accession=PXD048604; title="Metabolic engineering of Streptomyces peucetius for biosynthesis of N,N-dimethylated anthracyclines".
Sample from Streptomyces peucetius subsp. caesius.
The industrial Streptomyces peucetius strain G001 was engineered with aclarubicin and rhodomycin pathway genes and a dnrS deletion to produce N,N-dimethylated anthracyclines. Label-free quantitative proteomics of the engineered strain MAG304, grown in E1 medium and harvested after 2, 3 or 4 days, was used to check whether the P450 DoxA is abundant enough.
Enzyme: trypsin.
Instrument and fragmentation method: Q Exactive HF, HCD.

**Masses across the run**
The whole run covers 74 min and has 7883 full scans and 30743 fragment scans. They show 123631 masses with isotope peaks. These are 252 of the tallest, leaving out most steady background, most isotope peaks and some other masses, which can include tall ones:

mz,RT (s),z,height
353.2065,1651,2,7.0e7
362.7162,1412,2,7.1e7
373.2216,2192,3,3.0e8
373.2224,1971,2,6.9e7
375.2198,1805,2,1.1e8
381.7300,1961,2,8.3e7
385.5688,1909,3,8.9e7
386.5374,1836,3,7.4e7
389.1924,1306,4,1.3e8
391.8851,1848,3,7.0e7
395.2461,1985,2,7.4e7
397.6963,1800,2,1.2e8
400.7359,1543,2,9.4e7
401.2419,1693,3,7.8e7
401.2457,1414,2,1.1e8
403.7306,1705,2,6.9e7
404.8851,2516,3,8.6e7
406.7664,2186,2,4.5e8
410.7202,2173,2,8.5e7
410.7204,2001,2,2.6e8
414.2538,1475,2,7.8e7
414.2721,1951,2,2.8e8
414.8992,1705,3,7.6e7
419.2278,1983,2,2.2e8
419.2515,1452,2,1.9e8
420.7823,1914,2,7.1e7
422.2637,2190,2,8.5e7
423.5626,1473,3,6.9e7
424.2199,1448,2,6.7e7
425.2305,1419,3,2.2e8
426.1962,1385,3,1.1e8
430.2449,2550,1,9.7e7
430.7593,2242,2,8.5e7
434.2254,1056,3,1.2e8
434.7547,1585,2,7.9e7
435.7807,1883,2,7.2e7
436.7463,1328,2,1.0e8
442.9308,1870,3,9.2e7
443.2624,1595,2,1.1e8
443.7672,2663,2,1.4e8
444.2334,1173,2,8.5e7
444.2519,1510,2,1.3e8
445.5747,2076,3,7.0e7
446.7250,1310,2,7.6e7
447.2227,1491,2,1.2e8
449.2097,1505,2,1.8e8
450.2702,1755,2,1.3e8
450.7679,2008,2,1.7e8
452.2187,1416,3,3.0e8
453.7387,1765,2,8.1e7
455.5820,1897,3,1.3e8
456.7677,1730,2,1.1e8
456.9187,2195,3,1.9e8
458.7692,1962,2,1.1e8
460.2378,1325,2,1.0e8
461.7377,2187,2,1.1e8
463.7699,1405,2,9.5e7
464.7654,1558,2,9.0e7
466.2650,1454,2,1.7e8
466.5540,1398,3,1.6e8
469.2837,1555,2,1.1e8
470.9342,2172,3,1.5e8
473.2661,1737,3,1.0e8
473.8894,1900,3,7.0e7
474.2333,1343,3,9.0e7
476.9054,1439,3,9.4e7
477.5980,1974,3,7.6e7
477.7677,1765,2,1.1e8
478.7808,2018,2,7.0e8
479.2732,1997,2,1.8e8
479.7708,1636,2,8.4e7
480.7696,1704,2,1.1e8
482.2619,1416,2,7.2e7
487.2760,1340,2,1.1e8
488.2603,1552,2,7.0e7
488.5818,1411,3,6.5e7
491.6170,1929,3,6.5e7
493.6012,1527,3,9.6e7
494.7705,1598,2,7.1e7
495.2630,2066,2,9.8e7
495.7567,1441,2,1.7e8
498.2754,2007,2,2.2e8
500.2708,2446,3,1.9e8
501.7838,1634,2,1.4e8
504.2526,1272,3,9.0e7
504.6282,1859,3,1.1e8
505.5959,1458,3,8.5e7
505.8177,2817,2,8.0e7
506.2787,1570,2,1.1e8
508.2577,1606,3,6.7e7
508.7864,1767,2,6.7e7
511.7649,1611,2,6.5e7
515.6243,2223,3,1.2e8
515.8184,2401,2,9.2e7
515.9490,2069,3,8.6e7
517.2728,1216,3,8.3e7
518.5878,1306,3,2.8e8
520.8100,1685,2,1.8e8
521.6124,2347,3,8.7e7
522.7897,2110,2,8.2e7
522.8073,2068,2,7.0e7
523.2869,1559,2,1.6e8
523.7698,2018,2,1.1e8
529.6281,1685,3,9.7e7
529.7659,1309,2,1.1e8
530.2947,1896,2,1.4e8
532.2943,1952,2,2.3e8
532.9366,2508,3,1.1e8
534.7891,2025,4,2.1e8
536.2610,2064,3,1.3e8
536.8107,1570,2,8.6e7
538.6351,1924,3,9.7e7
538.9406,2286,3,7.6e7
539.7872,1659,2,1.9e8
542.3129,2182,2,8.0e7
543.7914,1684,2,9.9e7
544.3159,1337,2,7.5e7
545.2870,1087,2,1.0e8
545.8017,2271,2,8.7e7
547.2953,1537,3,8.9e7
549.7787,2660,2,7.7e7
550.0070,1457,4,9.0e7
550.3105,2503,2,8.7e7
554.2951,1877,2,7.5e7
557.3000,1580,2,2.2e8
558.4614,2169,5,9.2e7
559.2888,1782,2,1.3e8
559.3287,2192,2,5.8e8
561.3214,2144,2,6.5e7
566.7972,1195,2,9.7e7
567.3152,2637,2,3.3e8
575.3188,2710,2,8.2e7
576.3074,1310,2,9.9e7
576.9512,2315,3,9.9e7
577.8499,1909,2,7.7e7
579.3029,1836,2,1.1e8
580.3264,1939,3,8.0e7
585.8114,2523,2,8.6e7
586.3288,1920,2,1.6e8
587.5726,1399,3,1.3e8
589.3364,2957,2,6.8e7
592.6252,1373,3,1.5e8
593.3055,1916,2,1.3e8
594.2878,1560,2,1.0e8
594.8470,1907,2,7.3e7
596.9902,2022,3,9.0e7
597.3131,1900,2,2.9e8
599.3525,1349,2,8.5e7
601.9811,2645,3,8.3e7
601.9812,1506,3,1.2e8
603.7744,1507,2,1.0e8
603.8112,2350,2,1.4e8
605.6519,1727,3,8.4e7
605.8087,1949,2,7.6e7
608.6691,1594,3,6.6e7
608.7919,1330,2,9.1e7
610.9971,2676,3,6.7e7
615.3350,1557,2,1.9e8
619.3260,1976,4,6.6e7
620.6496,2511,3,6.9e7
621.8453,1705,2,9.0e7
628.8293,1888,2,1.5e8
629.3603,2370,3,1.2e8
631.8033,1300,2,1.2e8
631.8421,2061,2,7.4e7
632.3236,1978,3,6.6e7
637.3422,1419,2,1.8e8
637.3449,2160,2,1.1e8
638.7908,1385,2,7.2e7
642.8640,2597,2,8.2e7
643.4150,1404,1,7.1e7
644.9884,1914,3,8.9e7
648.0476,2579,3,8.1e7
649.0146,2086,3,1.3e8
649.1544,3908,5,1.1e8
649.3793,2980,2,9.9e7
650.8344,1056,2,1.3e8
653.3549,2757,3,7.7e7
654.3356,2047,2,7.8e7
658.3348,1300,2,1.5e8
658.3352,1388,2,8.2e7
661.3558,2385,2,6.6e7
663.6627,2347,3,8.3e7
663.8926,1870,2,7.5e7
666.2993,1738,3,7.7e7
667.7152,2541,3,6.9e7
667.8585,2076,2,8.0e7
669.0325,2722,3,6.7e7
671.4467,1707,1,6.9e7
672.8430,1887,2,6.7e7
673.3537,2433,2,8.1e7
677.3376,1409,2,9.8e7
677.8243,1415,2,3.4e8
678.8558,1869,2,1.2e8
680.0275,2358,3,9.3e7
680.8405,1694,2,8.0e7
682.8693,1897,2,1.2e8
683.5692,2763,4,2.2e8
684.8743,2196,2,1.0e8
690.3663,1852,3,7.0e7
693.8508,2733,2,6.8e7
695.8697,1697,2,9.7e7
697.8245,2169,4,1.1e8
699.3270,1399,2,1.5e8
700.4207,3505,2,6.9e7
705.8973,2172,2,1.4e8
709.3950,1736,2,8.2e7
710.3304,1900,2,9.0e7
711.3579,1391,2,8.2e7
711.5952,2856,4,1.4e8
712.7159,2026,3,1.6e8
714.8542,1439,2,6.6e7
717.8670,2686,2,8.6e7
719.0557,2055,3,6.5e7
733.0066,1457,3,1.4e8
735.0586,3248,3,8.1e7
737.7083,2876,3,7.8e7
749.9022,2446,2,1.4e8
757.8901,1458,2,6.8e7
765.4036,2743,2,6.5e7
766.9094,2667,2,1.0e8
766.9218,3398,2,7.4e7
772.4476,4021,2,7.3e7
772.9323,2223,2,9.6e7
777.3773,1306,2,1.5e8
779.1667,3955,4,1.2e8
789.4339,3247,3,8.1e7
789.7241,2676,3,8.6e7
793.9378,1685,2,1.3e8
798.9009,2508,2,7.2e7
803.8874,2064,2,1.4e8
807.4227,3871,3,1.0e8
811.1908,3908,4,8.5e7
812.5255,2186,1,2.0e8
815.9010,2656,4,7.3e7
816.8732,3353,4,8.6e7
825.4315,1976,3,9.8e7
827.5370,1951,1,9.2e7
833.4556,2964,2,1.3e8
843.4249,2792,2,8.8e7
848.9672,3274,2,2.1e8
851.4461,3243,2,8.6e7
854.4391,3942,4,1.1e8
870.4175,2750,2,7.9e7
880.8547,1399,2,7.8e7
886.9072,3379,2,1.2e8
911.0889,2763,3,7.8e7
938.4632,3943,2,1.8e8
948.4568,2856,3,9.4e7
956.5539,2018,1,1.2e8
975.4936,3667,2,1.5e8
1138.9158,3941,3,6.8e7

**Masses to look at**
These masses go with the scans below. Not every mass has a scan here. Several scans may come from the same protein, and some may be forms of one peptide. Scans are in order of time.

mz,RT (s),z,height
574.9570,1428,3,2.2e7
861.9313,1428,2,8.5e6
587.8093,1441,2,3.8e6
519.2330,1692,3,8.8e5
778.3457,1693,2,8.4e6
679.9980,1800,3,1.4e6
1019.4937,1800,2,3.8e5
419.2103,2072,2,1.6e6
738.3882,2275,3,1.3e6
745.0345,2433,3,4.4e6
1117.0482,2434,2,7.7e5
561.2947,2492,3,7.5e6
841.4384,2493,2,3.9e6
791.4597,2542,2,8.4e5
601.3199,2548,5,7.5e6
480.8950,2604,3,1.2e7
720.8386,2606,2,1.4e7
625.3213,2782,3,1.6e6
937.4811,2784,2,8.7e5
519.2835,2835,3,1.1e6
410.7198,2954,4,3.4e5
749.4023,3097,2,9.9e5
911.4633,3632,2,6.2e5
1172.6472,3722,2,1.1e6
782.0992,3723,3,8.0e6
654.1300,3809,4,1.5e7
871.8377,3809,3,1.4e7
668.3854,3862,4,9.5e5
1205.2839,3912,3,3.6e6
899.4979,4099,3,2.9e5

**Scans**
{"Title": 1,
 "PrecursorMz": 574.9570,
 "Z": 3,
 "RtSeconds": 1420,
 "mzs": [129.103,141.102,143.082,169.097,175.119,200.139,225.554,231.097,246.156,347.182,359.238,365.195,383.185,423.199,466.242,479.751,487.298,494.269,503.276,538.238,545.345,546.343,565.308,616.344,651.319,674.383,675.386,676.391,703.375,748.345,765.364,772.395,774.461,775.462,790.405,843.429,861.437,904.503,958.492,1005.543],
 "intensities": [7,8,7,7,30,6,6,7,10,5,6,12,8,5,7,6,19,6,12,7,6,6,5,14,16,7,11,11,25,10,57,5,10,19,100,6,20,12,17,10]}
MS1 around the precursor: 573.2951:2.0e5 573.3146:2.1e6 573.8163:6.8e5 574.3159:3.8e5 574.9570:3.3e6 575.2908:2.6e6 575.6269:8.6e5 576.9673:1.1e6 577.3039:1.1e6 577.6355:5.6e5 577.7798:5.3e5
Labelled peaks:
141.102 int. PA-CO
169.097 int. PA
175.119 y1
200.139 a2
246.156 y2
347.182 b3-H2O
359.238 y3
365.195 b3
383.185 b7 2+
423.199 b8-NH3 2+
466.242 b4
479.751 y9 2+
487.298 y4
616.344 y5
651.319 b6
703.375 y6
748.345 b7-NH3
765.364 b7
772.395 y7-H2O
790.405 y7
843.429 y8-H2O
861.437 y8
958.492 y9
Suggested sequence: NLHTGQNPASSEQLAR
Confidence: very strong, 99%
From: Type 1 glutamine amidotransferase domain-containing protein (OGH68_33940, A0ABY6IG60)

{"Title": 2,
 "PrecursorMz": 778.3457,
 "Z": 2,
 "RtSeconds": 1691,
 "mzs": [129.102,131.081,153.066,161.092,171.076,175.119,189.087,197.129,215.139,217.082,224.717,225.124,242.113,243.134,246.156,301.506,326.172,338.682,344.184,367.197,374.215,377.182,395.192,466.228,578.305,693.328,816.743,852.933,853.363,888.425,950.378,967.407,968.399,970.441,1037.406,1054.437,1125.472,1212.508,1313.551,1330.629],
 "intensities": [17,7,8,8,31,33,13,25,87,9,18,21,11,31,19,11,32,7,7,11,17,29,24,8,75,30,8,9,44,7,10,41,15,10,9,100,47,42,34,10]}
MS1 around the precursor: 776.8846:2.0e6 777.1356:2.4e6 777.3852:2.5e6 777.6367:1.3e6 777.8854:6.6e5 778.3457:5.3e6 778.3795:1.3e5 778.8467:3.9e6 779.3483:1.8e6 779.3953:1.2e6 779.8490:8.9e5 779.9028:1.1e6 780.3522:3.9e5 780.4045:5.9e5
Labelled peaks:
161.092 int. TS-CO
171.076 int. TS-H2O
175.119 y1
189.087 int. TS
215.139 a2
225.124 b2-H2O
243.134 b2
246.156 y2
326.172 b3-H2O
344.184 b3
374.215 y3
578.305 y5
693.328 y6
853.363 y7
950.378 y8-NH3
967.407 y8
1037.406 y9-NH3
1054.437 y9
1125.472 y10
1212.508 y11
1313.551 y12
Suggested sequence: ELTSASNC[+57.0215]DGFQAR
Confidence: very strong, 99%

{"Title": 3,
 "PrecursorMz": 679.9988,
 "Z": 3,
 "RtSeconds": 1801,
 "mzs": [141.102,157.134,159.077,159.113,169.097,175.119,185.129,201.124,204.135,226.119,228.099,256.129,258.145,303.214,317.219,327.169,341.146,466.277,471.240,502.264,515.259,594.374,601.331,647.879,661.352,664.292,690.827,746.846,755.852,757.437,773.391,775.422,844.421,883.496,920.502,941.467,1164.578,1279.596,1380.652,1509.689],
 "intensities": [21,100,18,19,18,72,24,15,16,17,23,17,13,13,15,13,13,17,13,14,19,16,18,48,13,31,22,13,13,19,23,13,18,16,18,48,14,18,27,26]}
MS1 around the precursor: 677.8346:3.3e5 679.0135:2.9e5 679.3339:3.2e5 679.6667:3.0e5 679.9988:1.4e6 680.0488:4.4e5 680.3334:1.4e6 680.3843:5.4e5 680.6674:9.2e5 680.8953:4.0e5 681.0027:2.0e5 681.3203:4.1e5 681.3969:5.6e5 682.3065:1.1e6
Labelled peaks:
157.134 a2
159.077 int. TG
175.119 y1
185.129 b2
303.214 y2
466.277 y3
594.374 y4
690.827 y10 2+
757.437 y5
920.502 y6
1164.578 y8
1279.596 y9
1380.652 y10
1509.689 y11
Suggested sequence: AITGSVETDDEYYKYKR
Confidence: very strong, 99%

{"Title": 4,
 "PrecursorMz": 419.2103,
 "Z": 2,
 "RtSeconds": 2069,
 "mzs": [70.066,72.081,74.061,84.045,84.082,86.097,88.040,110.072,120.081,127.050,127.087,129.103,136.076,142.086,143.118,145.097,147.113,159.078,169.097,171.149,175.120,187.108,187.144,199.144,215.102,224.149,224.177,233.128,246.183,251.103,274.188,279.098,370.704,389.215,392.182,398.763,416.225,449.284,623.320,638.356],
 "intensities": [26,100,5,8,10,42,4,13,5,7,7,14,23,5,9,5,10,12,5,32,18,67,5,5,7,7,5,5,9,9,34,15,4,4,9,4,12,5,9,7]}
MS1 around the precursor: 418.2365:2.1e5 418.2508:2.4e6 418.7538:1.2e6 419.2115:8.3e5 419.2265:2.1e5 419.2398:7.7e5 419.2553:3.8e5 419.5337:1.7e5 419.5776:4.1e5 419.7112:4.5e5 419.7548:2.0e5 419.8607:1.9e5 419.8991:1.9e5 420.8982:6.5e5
Labelled peaks:
72.081 V immonium
88.040 a1
120.081 F immonium
175.120 y1
187.108 a2
215.102 b2
274.188 y2
389.215 y3
623.320 y5
Suggested sequence: DVSFDVR
Confidence: weak, 45%
From: Glycine betaine/L-proline ABC transporter ATP-binding protein (OGH68_22455, A0ABY6IDD2), if the peptide is right

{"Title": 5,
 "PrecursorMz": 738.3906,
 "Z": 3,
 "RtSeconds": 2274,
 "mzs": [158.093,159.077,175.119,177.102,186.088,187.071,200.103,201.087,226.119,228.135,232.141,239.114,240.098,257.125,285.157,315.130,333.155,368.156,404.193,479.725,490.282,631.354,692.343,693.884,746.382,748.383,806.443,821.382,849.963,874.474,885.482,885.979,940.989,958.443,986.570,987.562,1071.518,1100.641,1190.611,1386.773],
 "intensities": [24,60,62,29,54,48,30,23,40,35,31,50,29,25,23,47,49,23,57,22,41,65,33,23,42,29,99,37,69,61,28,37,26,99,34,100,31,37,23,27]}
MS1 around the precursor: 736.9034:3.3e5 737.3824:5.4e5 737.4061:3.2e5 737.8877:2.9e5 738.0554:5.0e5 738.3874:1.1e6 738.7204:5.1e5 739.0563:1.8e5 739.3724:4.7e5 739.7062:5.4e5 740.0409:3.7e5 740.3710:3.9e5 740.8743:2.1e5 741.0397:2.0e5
Labelled peaks:
158.093 y1-NH3
159.077 a2
175.119 y1
186.088 int. GQ
187.071 b2
200.103 int. AQ
226.119 int. PQ
232.141 y2
257.125 int. QQ
315.130 b3
631.354 y6
693.884 y13 2+
746.382 y7
806.443 y15 2+
849.963 y16 2+
874.474 y8
885.482 y17 2+
885.979 y17 2+ isotope
940.989 y18-NH3 2+
987.562 y9
1100.641 y10
1386.773 y13
Suggested sequence: DAQQASPQSAQLIKDTGQLGR picked at isotope +1
Confidence: strong, 90%

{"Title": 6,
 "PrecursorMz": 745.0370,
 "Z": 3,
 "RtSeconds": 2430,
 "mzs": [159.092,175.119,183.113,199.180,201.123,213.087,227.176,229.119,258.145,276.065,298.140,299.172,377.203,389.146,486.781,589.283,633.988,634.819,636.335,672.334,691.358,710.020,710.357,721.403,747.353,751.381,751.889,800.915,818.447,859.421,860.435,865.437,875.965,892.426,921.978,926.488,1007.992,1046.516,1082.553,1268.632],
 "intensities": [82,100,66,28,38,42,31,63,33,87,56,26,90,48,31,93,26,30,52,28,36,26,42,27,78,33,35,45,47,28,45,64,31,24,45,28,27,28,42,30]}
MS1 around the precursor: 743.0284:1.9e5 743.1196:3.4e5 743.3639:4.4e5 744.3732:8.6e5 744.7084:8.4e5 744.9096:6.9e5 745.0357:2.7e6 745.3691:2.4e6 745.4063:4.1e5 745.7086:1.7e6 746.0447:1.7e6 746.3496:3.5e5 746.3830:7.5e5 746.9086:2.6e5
Labelled peaks:
175.119 y1
276.065 b2
389.146 b3
486.781 y8 2+
636.335 y11 2+
751.381 y13 2+
751.889 y13 2+ isotope
800.915 y14 2+
865.437 y15 2+
921.978 y16 2+
Suggested sequence: DC[+57.0215]LLEVTEPSDGRLVEKDR picked at isotope +2
Confidence: strong, 90%

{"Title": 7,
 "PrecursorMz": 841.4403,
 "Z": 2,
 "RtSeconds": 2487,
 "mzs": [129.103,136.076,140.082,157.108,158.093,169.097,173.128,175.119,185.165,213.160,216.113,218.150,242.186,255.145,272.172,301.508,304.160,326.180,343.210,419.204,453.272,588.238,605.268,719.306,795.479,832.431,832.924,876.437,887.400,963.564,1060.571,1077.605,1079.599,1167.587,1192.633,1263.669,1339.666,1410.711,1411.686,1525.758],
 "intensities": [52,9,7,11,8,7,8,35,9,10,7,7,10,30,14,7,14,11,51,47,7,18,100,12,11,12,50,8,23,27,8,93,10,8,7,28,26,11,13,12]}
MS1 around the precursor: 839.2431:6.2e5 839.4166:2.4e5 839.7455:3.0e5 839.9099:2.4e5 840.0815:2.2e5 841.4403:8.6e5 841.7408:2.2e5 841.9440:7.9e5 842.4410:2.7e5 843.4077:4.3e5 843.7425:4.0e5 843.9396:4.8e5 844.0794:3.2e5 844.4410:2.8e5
Labelled peaks:
157.108 y1-H2O
158.093 y1-NH3
169.097 int. PA
175.119 y1
255.145 y2-NH3
272.172 y2
326.180 y3-NH3
343.210 y3
419.204 b3
453.272 int. PLIE
588.238 b5-NH3
605.268 b5
719.306 b6
795.479 y7
832.431 precursor-H2O 2+
832.924 precursor-NH3 2+
887.400 b8
963.564 y9
1060.571 y10-NH3
1077.605 y10
1192.633 y11
1263.669 y12
1339.666 b12
1410.711 b13
1525.758 y14
Suggested sequence: RFDADNPAPLIEAPR
Confidence: very strong, 99%

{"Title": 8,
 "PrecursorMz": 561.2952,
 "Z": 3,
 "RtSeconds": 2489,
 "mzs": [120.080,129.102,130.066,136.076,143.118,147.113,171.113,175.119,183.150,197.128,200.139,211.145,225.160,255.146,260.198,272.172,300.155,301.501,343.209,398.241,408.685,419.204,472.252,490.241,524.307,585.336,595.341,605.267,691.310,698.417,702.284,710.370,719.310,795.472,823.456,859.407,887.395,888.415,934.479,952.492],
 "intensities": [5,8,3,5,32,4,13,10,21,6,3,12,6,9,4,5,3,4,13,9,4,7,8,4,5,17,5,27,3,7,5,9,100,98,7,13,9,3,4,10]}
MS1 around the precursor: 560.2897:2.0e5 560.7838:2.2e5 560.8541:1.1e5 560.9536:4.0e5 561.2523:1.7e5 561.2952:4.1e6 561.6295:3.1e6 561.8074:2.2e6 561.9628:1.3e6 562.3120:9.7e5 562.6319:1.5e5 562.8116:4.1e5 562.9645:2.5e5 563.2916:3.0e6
Same neutral mass as scan 7, in a different charge state and at about the same time. The peaks in common include scan 7's b3, b5, b6, b8, y1, y2, y3 and y7.
Labelled peaks:
120.080 F immonium
175.119 y1
183.150 int. PL-CO
211.145 int. PL
255.146 y2-NH3
272.172 y2
343.209 y3
398.241 y7 2+
408.685 b7 2+
419.204 b3
472.252 y4
490.241 b4
524.307 int. PLIEA
585.336 y5
605.267 b5
698.417 y6
702.284 b6-NH3
719.310 b6
795.472 y7
859.407 a8
887.395 b8
Suggested sequence: RFDADNPAPLIEAPR
Confidence: very strong, 99%
Probably co-isolated: AVEIDTAYLK (2+), giving y1 147.113, b2 171.113, y2 260.198, b3 300.155, y5 595.341, y6 710.370, y7 823.456, y8 952.492

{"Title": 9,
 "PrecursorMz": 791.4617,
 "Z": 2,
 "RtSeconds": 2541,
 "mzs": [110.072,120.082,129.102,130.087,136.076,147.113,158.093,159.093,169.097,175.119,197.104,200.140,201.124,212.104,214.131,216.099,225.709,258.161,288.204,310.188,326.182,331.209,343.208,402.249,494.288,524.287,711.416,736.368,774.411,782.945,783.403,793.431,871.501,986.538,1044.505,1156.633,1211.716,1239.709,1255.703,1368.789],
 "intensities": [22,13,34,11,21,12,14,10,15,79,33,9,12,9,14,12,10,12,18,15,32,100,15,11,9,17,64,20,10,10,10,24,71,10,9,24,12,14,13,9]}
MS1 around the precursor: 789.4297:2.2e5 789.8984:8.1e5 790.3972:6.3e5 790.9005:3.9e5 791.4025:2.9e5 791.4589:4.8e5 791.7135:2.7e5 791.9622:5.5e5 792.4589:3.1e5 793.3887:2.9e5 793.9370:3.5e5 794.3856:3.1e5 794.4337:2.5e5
Labelled peaks:
158.093 y1-NH3
169.097 int. PA
175.119 y1
197.104 b2-NH3
201.124 int. VT
214.131 b2
310.188 b3-NH3
326.182 y3-NH3
343.208 y3
711.416 b7
782.945 precursor-NH3 2+
871.501 y9
986.538 y10
1156.633 y12
1211.716 a13
1239.709 b13
1255.703 y13
1368.789 y14
Suggested sequence: GRIVGLDGAVTSLPAR
Confidence: strong, 90%

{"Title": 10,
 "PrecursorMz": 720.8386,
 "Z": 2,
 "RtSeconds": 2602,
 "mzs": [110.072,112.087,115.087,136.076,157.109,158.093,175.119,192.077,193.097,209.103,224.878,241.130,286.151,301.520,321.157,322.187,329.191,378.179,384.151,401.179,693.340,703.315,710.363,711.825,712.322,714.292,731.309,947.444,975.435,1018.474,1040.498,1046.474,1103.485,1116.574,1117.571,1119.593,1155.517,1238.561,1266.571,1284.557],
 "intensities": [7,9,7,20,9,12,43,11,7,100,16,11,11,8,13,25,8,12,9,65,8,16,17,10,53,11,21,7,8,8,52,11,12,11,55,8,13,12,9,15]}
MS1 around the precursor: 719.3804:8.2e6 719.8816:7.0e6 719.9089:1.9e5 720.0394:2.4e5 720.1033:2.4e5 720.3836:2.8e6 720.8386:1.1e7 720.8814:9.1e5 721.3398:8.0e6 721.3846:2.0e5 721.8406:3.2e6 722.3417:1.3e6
Labelled peaks:
112.087 R-NH3 immonium
136.076 Y immonium
157.109 y1-H2O
158.093 y1-NH3
175.119 y1
286.151 b2
321.157 y2-NH3
378.179 y3-NH3
384.151 b3-NH3
401.179 b3
693.340 y6-NH3
703.315 a6
710.363 y6
711.825 precursor-H2O 2+
712.322 precursor-NH3 2+
714.292 b6-NH3
731.309 b6
947.444 a8
975.435 b8
1018.474 a9
1040.498 y9
1046.474 b9
1103.485 b10
1155.517 y10
1238.561 a11
1266.571 b11
1284.557 y11
Suggested sequence: REDGSWPFAGYR
Confidence: very strong, 99%
From: Type 1 glutamine amidotransferase domain-containing protein (OGH68_33940, A0ABY6IG60)

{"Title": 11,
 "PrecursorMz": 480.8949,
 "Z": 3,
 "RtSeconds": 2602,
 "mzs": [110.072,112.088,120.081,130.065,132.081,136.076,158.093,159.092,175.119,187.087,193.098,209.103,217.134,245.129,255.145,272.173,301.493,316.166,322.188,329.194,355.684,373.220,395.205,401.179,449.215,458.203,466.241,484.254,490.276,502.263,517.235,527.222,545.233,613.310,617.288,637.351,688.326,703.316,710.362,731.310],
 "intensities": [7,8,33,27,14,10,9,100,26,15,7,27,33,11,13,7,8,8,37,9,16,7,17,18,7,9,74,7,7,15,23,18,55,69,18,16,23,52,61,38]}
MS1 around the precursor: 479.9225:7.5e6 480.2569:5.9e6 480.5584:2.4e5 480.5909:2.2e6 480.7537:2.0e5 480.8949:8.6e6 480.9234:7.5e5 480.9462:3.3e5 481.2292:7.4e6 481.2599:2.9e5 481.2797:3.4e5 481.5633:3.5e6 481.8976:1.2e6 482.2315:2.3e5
Same neutral mass as scan 10, at another charge and at about the same time. Shared peaks include that scan's b3, b6, y1 and y6.
Labelled peaks:
112.088 R-NH3 immonium
120.081 F immonium
136.076 Y immonium
158.093 y1-NH3
159.092 W immonium
175.119 y1
217.134 int. PF-CO
245.129 int. PF
316.166 int. PFA
355.684 y6 2+
395.205 y3
401.179 b3
449.215 y4-NH3
458.203 b4
466.241 y4
517.235 a5
527.222 b5-H2O
545.233 b5
613.310 y5
703.316 a6
710.362 y6
731.310 b6
Suggested sequence: REDGSWPFAGYR
Confidence: very strong, 99%
From: Type 1 glutamine amidotransferase domain-containing protein (OGH68_33940, A0ABY6IG60)

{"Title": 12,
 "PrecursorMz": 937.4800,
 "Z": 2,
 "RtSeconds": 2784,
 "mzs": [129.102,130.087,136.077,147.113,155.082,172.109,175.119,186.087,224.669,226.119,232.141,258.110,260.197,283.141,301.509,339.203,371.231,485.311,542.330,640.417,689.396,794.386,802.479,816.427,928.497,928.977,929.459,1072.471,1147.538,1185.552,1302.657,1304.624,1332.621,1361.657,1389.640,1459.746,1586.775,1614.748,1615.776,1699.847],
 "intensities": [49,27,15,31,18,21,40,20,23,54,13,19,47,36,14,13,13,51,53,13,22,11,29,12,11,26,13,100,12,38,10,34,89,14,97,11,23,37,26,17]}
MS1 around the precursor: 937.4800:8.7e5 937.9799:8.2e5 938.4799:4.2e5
Labelled peaks:
129.102 y1-H2O
130.087 y1-NH3
136.077 Y immonium
147.113 y1
155.082 int. GP
186.087 b2
226.119 int. PQ
260.197 y2
283.141 int. GPQ
339.203 int. PQL
371.231 y3-NH3
485.311 y4
542.330 y5
689.396 y6
794.386 b7
802.479 y7
1072.471 b9
1185.552 b10
1304.624 a11
1332.621 b11
1361.657 a12
1389.640 b12
1614.748 b14
Suggested sequence: ANSTTYRYDLFGPQLK
Confidence: very strong, 99%

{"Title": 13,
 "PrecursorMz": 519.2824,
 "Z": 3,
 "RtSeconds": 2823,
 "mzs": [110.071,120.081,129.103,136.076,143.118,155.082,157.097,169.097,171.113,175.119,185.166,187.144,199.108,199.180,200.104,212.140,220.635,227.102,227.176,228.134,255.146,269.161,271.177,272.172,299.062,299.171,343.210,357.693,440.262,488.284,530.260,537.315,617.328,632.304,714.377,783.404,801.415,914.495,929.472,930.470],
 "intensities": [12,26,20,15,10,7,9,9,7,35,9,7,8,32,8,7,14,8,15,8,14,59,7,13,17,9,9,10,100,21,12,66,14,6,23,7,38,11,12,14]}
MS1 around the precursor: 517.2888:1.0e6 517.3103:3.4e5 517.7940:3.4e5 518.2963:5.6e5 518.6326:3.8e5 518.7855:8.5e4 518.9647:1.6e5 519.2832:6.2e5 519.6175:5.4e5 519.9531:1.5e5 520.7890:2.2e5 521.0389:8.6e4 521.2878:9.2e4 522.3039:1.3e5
Labelled peaks:
175.119 y1
271.177 b3
714.377 y14 2+
Suggested sequence: KAAEQLAAAQARGDR
Confidence: weak, 55%
From: Restriction endonuclease (OGH68_28575, A0ABY6IDD6), if the peptide is right
Probably co-isolated: LLVGAAVGASPEALER (3+), giving b2 227.176, y4 488.284, y5 617.328, y7 801.415, y9 929.472

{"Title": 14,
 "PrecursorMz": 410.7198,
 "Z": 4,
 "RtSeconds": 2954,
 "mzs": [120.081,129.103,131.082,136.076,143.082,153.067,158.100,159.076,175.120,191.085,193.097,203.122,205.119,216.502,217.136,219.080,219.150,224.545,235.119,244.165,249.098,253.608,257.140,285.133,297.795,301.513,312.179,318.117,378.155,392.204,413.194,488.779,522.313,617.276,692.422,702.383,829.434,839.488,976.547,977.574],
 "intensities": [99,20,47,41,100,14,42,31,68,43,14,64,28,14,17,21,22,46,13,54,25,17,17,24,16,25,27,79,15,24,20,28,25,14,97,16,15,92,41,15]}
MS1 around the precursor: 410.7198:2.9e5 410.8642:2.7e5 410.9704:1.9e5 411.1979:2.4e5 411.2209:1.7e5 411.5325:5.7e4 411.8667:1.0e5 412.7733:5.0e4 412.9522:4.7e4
Labelled peaks:
120.081 F immonium
131.082 a2
159.076 b2
175.120 y1
191.085 int. SM-CO
205.119 y3 2+
219.080 int. SM
235.119 int. PH
257.140 int. HF-CO
285.133 int. HF
312.179 y2
392.204 y3-NH3
413.194 int. FQH
488.779 y8 2+
522.313 y4
692.422 y6
839.488 y7
976.547 y8
Suggested sequence: ASMVFQHFGLLPHR
Confidence: very strong, 99%
From: Glycine betaine/L-proline ABC transporter ATP-binding protein (OGH68_22455, A0ABY6IDD2)

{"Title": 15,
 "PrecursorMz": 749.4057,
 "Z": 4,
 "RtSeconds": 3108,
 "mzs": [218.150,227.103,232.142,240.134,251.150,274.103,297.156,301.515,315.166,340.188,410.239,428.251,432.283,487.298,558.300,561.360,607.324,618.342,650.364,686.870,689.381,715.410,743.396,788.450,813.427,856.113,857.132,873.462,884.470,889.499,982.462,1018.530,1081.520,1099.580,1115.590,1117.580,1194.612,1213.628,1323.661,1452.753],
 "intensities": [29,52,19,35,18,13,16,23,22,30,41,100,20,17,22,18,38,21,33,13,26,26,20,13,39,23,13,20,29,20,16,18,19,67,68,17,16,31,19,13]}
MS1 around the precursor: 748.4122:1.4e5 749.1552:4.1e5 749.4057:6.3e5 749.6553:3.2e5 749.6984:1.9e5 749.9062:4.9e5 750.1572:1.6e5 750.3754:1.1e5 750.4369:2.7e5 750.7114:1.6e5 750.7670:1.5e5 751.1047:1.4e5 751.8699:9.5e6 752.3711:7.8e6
Labelled peaks:
218.150 y2
227.103 int. PE
297.156 b3-H2O
315.166 b3
340.188 int. LPE
410.239 b4-H2O
428.251 b4
432.283 y4
558.300 y11 2+
618.342 y6
686.870 y13 2+
689.381 y7
788.450 y8
856.113 y24 3+
889.499 y9
1018.530 y10
1115.590 y11
1323.661 b25-NH3 2+
Suggested sequence: DAKLPELFTEHGAVIEKPETVAADTIAK picked at isotope +1
Confidence: strong, 90%

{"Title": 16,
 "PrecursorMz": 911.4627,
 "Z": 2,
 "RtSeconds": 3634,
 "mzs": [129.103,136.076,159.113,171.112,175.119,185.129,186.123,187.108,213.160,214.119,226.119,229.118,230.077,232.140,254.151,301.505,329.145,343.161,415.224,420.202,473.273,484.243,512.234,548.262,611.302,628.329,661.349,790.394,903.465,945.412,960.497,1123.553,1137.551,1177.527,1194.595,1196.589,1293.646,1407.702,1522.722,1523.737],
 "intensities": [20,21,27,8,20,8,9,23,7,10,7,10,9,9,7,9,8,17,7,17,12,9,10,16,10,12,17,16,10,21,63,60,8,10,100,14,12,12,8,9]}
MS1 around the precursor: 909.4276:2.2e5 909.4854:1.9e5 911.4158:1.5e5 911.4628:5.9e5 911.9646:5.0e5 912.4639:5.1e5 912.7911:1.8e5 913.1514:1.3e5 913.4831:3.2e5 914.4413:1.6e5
Labelled peaks:
136.076 Y immonium
159.113 a2
171.112 int. VA
175.119 y1
186.123 int. NV-CO
187.108 b2
213.160 int. VL
214.119 int. NV
229.118 int. LD
230.077 int. DN
232.140 y2
329.145 int. DNV
343.161 int. LDN
415.224 b4
420.202 y4
512.234 b5-NH3
548.262 y5
611.302 b6-NH3
628.329 b6
661.349 y6
790.394 y7
903.465 y8
960.497 y9
1123.553 y10
1194.595 y11
1293.646 y12
1407.702 y13
1522.722 y14
1523.737 y14 isotope
Suggested sequence: SVLDNVAYGLEIQGMGR
Confidence: very strong, 99%
From: Glycine betaine/L-proline ABC transporter ATP-binding protein (OGH68_22455, A0ABY6IDD2)

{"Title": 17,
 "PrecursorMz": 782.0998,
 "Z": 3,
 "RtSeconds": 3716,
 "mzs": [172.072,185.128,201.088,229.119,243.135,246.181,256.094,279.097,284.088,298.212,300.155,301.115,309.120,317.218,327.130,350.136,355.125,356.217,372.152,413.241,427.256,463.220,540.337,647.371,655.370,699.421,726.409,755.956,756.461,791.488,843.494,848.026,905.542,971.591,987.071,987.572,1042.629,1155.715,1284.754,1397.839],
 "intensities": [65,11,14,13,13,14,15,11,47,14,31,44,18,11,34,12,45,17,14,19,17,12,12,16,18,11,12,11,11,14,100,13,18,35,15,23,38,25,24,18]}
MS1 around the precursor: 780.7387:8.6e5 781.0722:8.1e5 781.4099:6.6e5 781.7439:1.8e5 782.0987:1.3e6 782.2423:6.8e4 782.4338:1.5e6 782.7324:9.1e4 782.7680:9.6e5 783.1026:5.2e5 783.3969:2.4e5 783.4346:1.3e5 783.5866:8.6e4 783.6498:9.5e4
Labelled peaks:
172.072 b2
185.128 int. LA
201.088 int. EA
229.119 int. DL
243.135 int. LE
246.181 y2
279.097 int. YD
284.088 b3-NH3
298.212 int. LAL
300.155 int. DLA
301.115 b3
317.218 y3
350.136 int. AYD
355.125 b4-NH3
356.217 int. LLE
372.152 b4
413.241 y9-H2O 2+
427.256 int. ALLE
463.220 int. AYDL
647.371 y7
699.421 y14 2+
755.956 y15 2+
756.461 y15 2+ isotope
791.488 y16 2+
843.494 y9
848.026 y17 2+
905.542 y18 2+
971.591 y10
987.071 y19 2+
987.572 y19 2+ isotope
1042.629 y11
1155.715 y12
1284.754 y13
1397.839 y14
Suggested sequence: GNEAYDLALLELAKPVTGTAAVK
Confidence: very strong, 99%

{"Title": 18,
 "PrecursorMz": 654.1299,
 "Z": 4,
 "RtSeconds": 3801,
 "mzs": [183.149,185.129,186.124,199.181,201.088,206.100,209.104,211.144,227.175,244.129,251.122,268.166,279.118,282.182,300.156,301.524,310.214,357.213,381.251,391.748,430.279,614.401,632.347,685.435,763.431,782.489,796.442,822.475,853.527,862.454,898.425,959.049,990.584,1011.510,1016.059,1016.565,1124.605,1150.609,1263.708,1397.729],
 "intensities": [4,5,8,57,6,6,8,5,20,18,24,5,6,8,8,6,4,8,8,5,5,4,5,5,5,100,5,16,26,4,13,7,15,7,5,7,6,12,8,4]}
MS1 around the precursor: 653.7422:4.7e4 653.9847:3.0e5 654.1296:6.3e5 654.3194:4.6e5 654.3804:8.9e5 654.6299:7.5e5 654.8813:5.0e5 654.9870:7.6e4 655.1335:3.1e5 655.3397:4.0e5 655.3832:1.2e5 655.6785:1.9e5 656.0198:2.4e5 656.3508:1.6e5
Labelled peaks:
183.149 int. PL-CO
185.129 int. AL
186.124 int. GK
199.181 a2
209.104 int. HA
211.144 int. PL
227.175 b2
244.129 int. TAA
282.182 int. PLA
300.156 int. ALD
310.214 b3-H2O
357.213 int. LTAA
381.251 b4-H2O
391.748 y8 2+
430.279 y4
614.401 y6
632.347 y12 2+
685.435 y7
782.489 y8
796.442 y24 3+
822.475 y16 2+
853.527 y9
990.584 y10
1016.059 y20 2+
1016.565 y20 2+ isotope
1150.609 y11
1263.708 y12
Suggested sequence: LLTAALDSGKPLAVLC[+57.0215]HAPAALLAAR
Confidence: strong, 90%
From: Type 1 glutamine amidotransferase domain-containing protein (OGH68_33940, A0ABY6IG60)

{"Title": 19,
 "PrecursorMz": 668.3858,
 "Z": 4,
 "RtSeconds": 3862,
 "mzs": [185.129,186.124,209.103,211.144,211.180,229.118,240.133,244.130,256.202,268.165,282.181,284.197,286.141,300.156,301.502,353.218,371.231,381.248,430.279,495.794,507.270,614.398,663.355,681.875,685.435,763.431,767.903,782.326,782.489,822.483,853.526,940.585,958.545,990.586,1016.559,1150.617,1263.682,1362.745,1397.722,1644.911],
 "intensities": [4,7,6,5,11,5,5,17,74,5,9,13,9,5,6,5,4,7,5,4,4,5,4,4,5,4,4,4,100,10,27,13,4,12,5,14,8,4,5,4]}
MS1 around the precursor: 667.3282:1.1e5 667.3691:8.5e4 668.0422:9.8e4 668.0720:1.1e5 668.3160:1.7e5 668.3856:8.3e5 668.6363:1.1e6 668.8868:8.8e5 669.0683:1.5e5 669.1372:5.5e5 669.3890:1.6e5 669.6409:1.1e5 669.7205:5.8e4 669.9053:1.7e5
Labelled peaks:
185.129 int. AL
186.124 int. GK
209.103 int. HA
211.144 int. PL
229.118 int. LD
240.133 int. APA
244.130 int. TAA
256.202 a2
282.181 int. PLA
284.197 b2
300.156 int. ALD
353.218 int. PAAL
381.248 int. PLAV
430.279 y4
495.794 y10 2+
614.398 y6
685.435 y7
782.489 y8
822.483 y16 2+
853.526 y9
958.545 y19 2+
990.586 y10
1150.617 y11
1263.682 y12
1362.745 y13
Suggested sequence: [+57.0215]-LLTAALDSGKPLAVLC[+57.0215]HAPAALLAAR
Confidence: very weak, 25%
From: Type 1 glutamine amidotransferase domain-containing protein (OGH68_33940, A0ABY6IG60), if the peptide is right

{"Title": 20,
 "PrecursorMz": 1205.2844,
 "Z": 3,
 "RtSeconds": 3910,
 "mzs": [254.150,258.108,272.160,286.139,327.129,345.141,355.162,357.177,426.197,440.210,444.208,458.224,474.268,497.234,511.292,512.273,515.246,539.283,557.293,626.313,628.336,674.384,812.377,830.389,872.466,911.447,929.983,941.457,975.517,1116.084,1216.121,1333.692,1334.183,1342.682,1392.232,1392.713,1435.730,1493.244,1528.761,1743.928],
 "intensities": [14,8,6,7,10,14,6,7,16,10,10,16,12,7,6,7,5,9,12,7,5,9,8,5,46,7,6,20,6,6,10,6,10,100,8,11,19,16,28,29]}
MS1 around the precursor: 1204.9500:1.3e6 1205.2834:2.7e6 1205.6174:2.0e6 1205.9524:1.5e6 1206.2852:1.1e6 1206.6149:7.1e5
Labelled peaks:
254.150 b3-H2O
258.108 int. AAD
272.160 b3
286.139 int. ADV
345.141 int. SAAD
357.177 int. AADV
440.210 b5-H2O
458.224 b5
474.268 y4
539.283 b6-H2O
557.293 b6
628.336 b7
674.384 y6
812.377 b9-H2O
830.389 b9
872.466 y16 2+
911.447 b10-H2O
929.983 y17 2+
975.517 y9
1116.084 y21 2+
1216.121 y23 2+
1333.692 y26-H2O 2+
1334.183 y26-NH3 2+
1342.682 y26 2+
1392.232 y27 2+
1435.730 y28 2+
1493.244 y29 2+
1528.761 y30 2+
1743.928 y16
Suggested sequence: LSAADVADSVPGVAELSATN[+0.9840]GRLLAEEATESIPTTR picked at isotope +1
Confidence: strong, 90%

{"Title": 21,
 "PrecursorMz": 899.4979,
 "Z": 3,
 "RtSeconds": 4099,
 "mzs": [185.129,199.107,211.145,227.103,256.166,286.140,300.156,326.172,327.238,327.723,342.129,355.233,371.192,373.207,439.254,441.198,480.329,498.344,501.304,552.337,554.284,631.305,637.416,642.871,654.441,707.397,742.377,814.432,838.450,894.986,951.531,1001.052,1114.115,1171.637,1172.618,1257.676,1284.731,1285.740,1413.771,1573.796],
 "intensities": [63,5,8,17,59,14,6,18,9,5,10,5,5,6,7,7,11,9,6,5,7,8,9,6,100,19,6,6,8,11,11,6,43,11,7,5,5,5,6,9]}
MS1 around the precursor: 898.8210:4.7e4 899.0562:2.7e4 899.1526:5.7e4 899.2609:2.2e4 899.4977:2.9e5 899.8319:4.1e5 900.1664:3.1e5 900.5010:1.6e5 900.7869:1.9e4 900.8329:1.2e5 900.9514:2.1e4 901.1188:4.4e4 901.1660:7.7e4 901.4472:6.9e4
Labelled peaks:
185.129 b2
199.107 int. PE-CO
211.145 int. PL
227.103 int. PE
256.166 b3
286.140 int. AVD
300.156 int. ALD
326.172 int. PEV
327.238 a4
327.723 y5 2+
342.129 int. DPE
355.233 b4
439.254 int. PEVL
441.198 int. VDPE
480.329 int. PLIR
552.337 int. PEVLL
631.305 int. PFSALD
637.416 y5-NH3
642.871 y11 2+
654.441 y5
707.397 y12 2+
838.450 y14 2+
894.986 y15 2+
951.531 y16 2+
1001.052 y17 2+
1114.115 y19 2+
1171.637 y20 2+
1284.731 y11
1285.740 y11 isotope
1413.771 y12
Suggested sequence: ALAVDPEVLLFDEPFSALDPLIRR
Confidence: strong, 90%
From: Glycine betaine/L-proline ABC transporter ATP-binding protein (OGH68_22455, A0ABY6IDD2)

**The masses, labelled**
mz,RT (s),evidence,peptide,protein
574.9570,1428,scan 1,NLHTGQNPASSEQLAR,Type 1 glutamine amidotransferase domain-containing protein (A0ABY6IG60)
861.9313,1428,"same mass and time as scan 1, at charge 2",NLHTGQNPASSEQLAR,Type 1 glutamine amidotransferase domain-containing protein (A0ABY6IG60)
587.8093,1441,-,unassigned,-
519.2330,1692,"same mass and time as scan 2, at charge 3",ELTSASNC[+57.0215]DGFQAR,-
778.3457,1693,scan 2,ELTSASNC[+57.0215]DGFQAR,-
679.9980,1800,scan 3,AITGSVETDDEYYKYKR,-
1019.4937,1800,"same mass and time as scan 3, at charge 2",AITGSVETDDEYYKYKR,-
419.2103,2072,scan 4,DVSFDVR (only a guess),"Glycine betaine/L-proline ABC transporter ATP-binding protein (A0ABY6IDD2), if the peptide is right"
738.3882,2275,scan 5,DAQQASPQSAQLIKDTGQLGR picked at isotope +1,-
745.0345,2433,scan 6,DC[+57.0215]LLEVTEPSDGRLVEKDR picked at isotope +2,-
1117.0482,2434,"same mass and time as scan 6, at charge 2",DC[+57.0215]LLEVTEPSDGRLVEKDR picked at isotope +2,-
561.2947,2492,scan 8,RFDADNPAPLIEAPR,-
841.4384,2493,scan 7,RFDADNPAPLIEAPR,-
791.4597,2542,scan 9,GRIVGLDGAVTSLPAR,-
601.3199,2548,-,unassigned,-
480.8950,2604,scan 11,REDGSWPFAGYR,Type 1 glutamine amidotransferase domain-containing protein (A0ABY6IG60)
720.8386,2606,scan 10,REDGSWPFAGYR,Type 1 glutamine amidotransferase domain-containing protein (A0ABY6IG60)
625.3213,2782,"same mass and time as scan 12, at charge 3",ANSTTYRYDLFGPQLK,-
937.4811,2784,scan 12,ANSTTYRYDLFGPQLK,-
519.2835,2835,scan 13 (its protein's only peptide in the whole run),KAAEQLAAAQARGDR (uncertain),"Restriction endonuclease (A0ABY6IDD6), if the peptide is right (rests on one peptide)"
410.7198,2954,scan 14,ASMVFQHFGLLPHR,Glycine betaine/L-proline ABC transporter ATP-binding protein (A0ABY6IDD2)
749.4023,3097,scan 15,DAKLPELFTEHGAVIEKPETVAADTIAK picked at isotope +1,-
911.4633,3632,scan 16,SVLDNVAYGLEIQGMGR,Glycine betaine/L-proline ABC transporter ATP-binding protein (A0ABY6IDD2)
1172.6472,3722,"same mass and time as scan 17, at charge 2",GNEAYDLALLELAKPVTGTAAVK,-
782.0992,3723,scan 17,GNEAYDLALLELAKPVTGTAAVK,-
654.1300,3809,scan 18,LLTAALDSGKPLAVLC[+57.0215]HAPAALLAAR,Type 1 glutamine amidotransferase domain-containing protein (A0ABY6IG60)
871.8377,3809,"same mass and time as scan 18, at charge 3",LLTAALDSGKPLAVLC[+57.0215]HAPAALLAAR,Type 1 glutamine amidotransferase domain-containing protein (A0ABY6IG60)
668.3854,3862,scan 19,[+57.0215]-LLTAALDSGKPLAVLC[+57.0215]HAPAALLAAR (only a guess),"Type 1 glutamine amidotransferase domain-containing protein (A0ABY6IG60), if the peptide is right"
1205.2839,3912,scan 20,LSAADVADSVPGVAELSATN[+0.9840]GRLLAEEATESIPTTR picked at isotope +1,-
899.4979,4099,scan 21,ALAVDPEVLLFDEPFSALDPLIRR,Glycine betaine/L-proline ABC transporter ATP-binding protein (A0ABY6IDD2)

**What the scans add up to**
- Scans 1, 10, 11 and 18: 3 peptides of Type 1 glutamine amidotransferase domain-containing protein (OGH68_33940, A0ABY6IG60). These scans cover residues 125-162 and 210-225 of its 234 residues. Scan 19 may belong here too.
- Scans 14, 16 and 21: 3 peptides of Glycine betaine/L-proline ABC transporter ATP-binding protein (OGH68_22455, A0ABY6IDD2). These scans cover residues 172-202 and 242-265 of its 410 residues. Scan 4 may belong here too.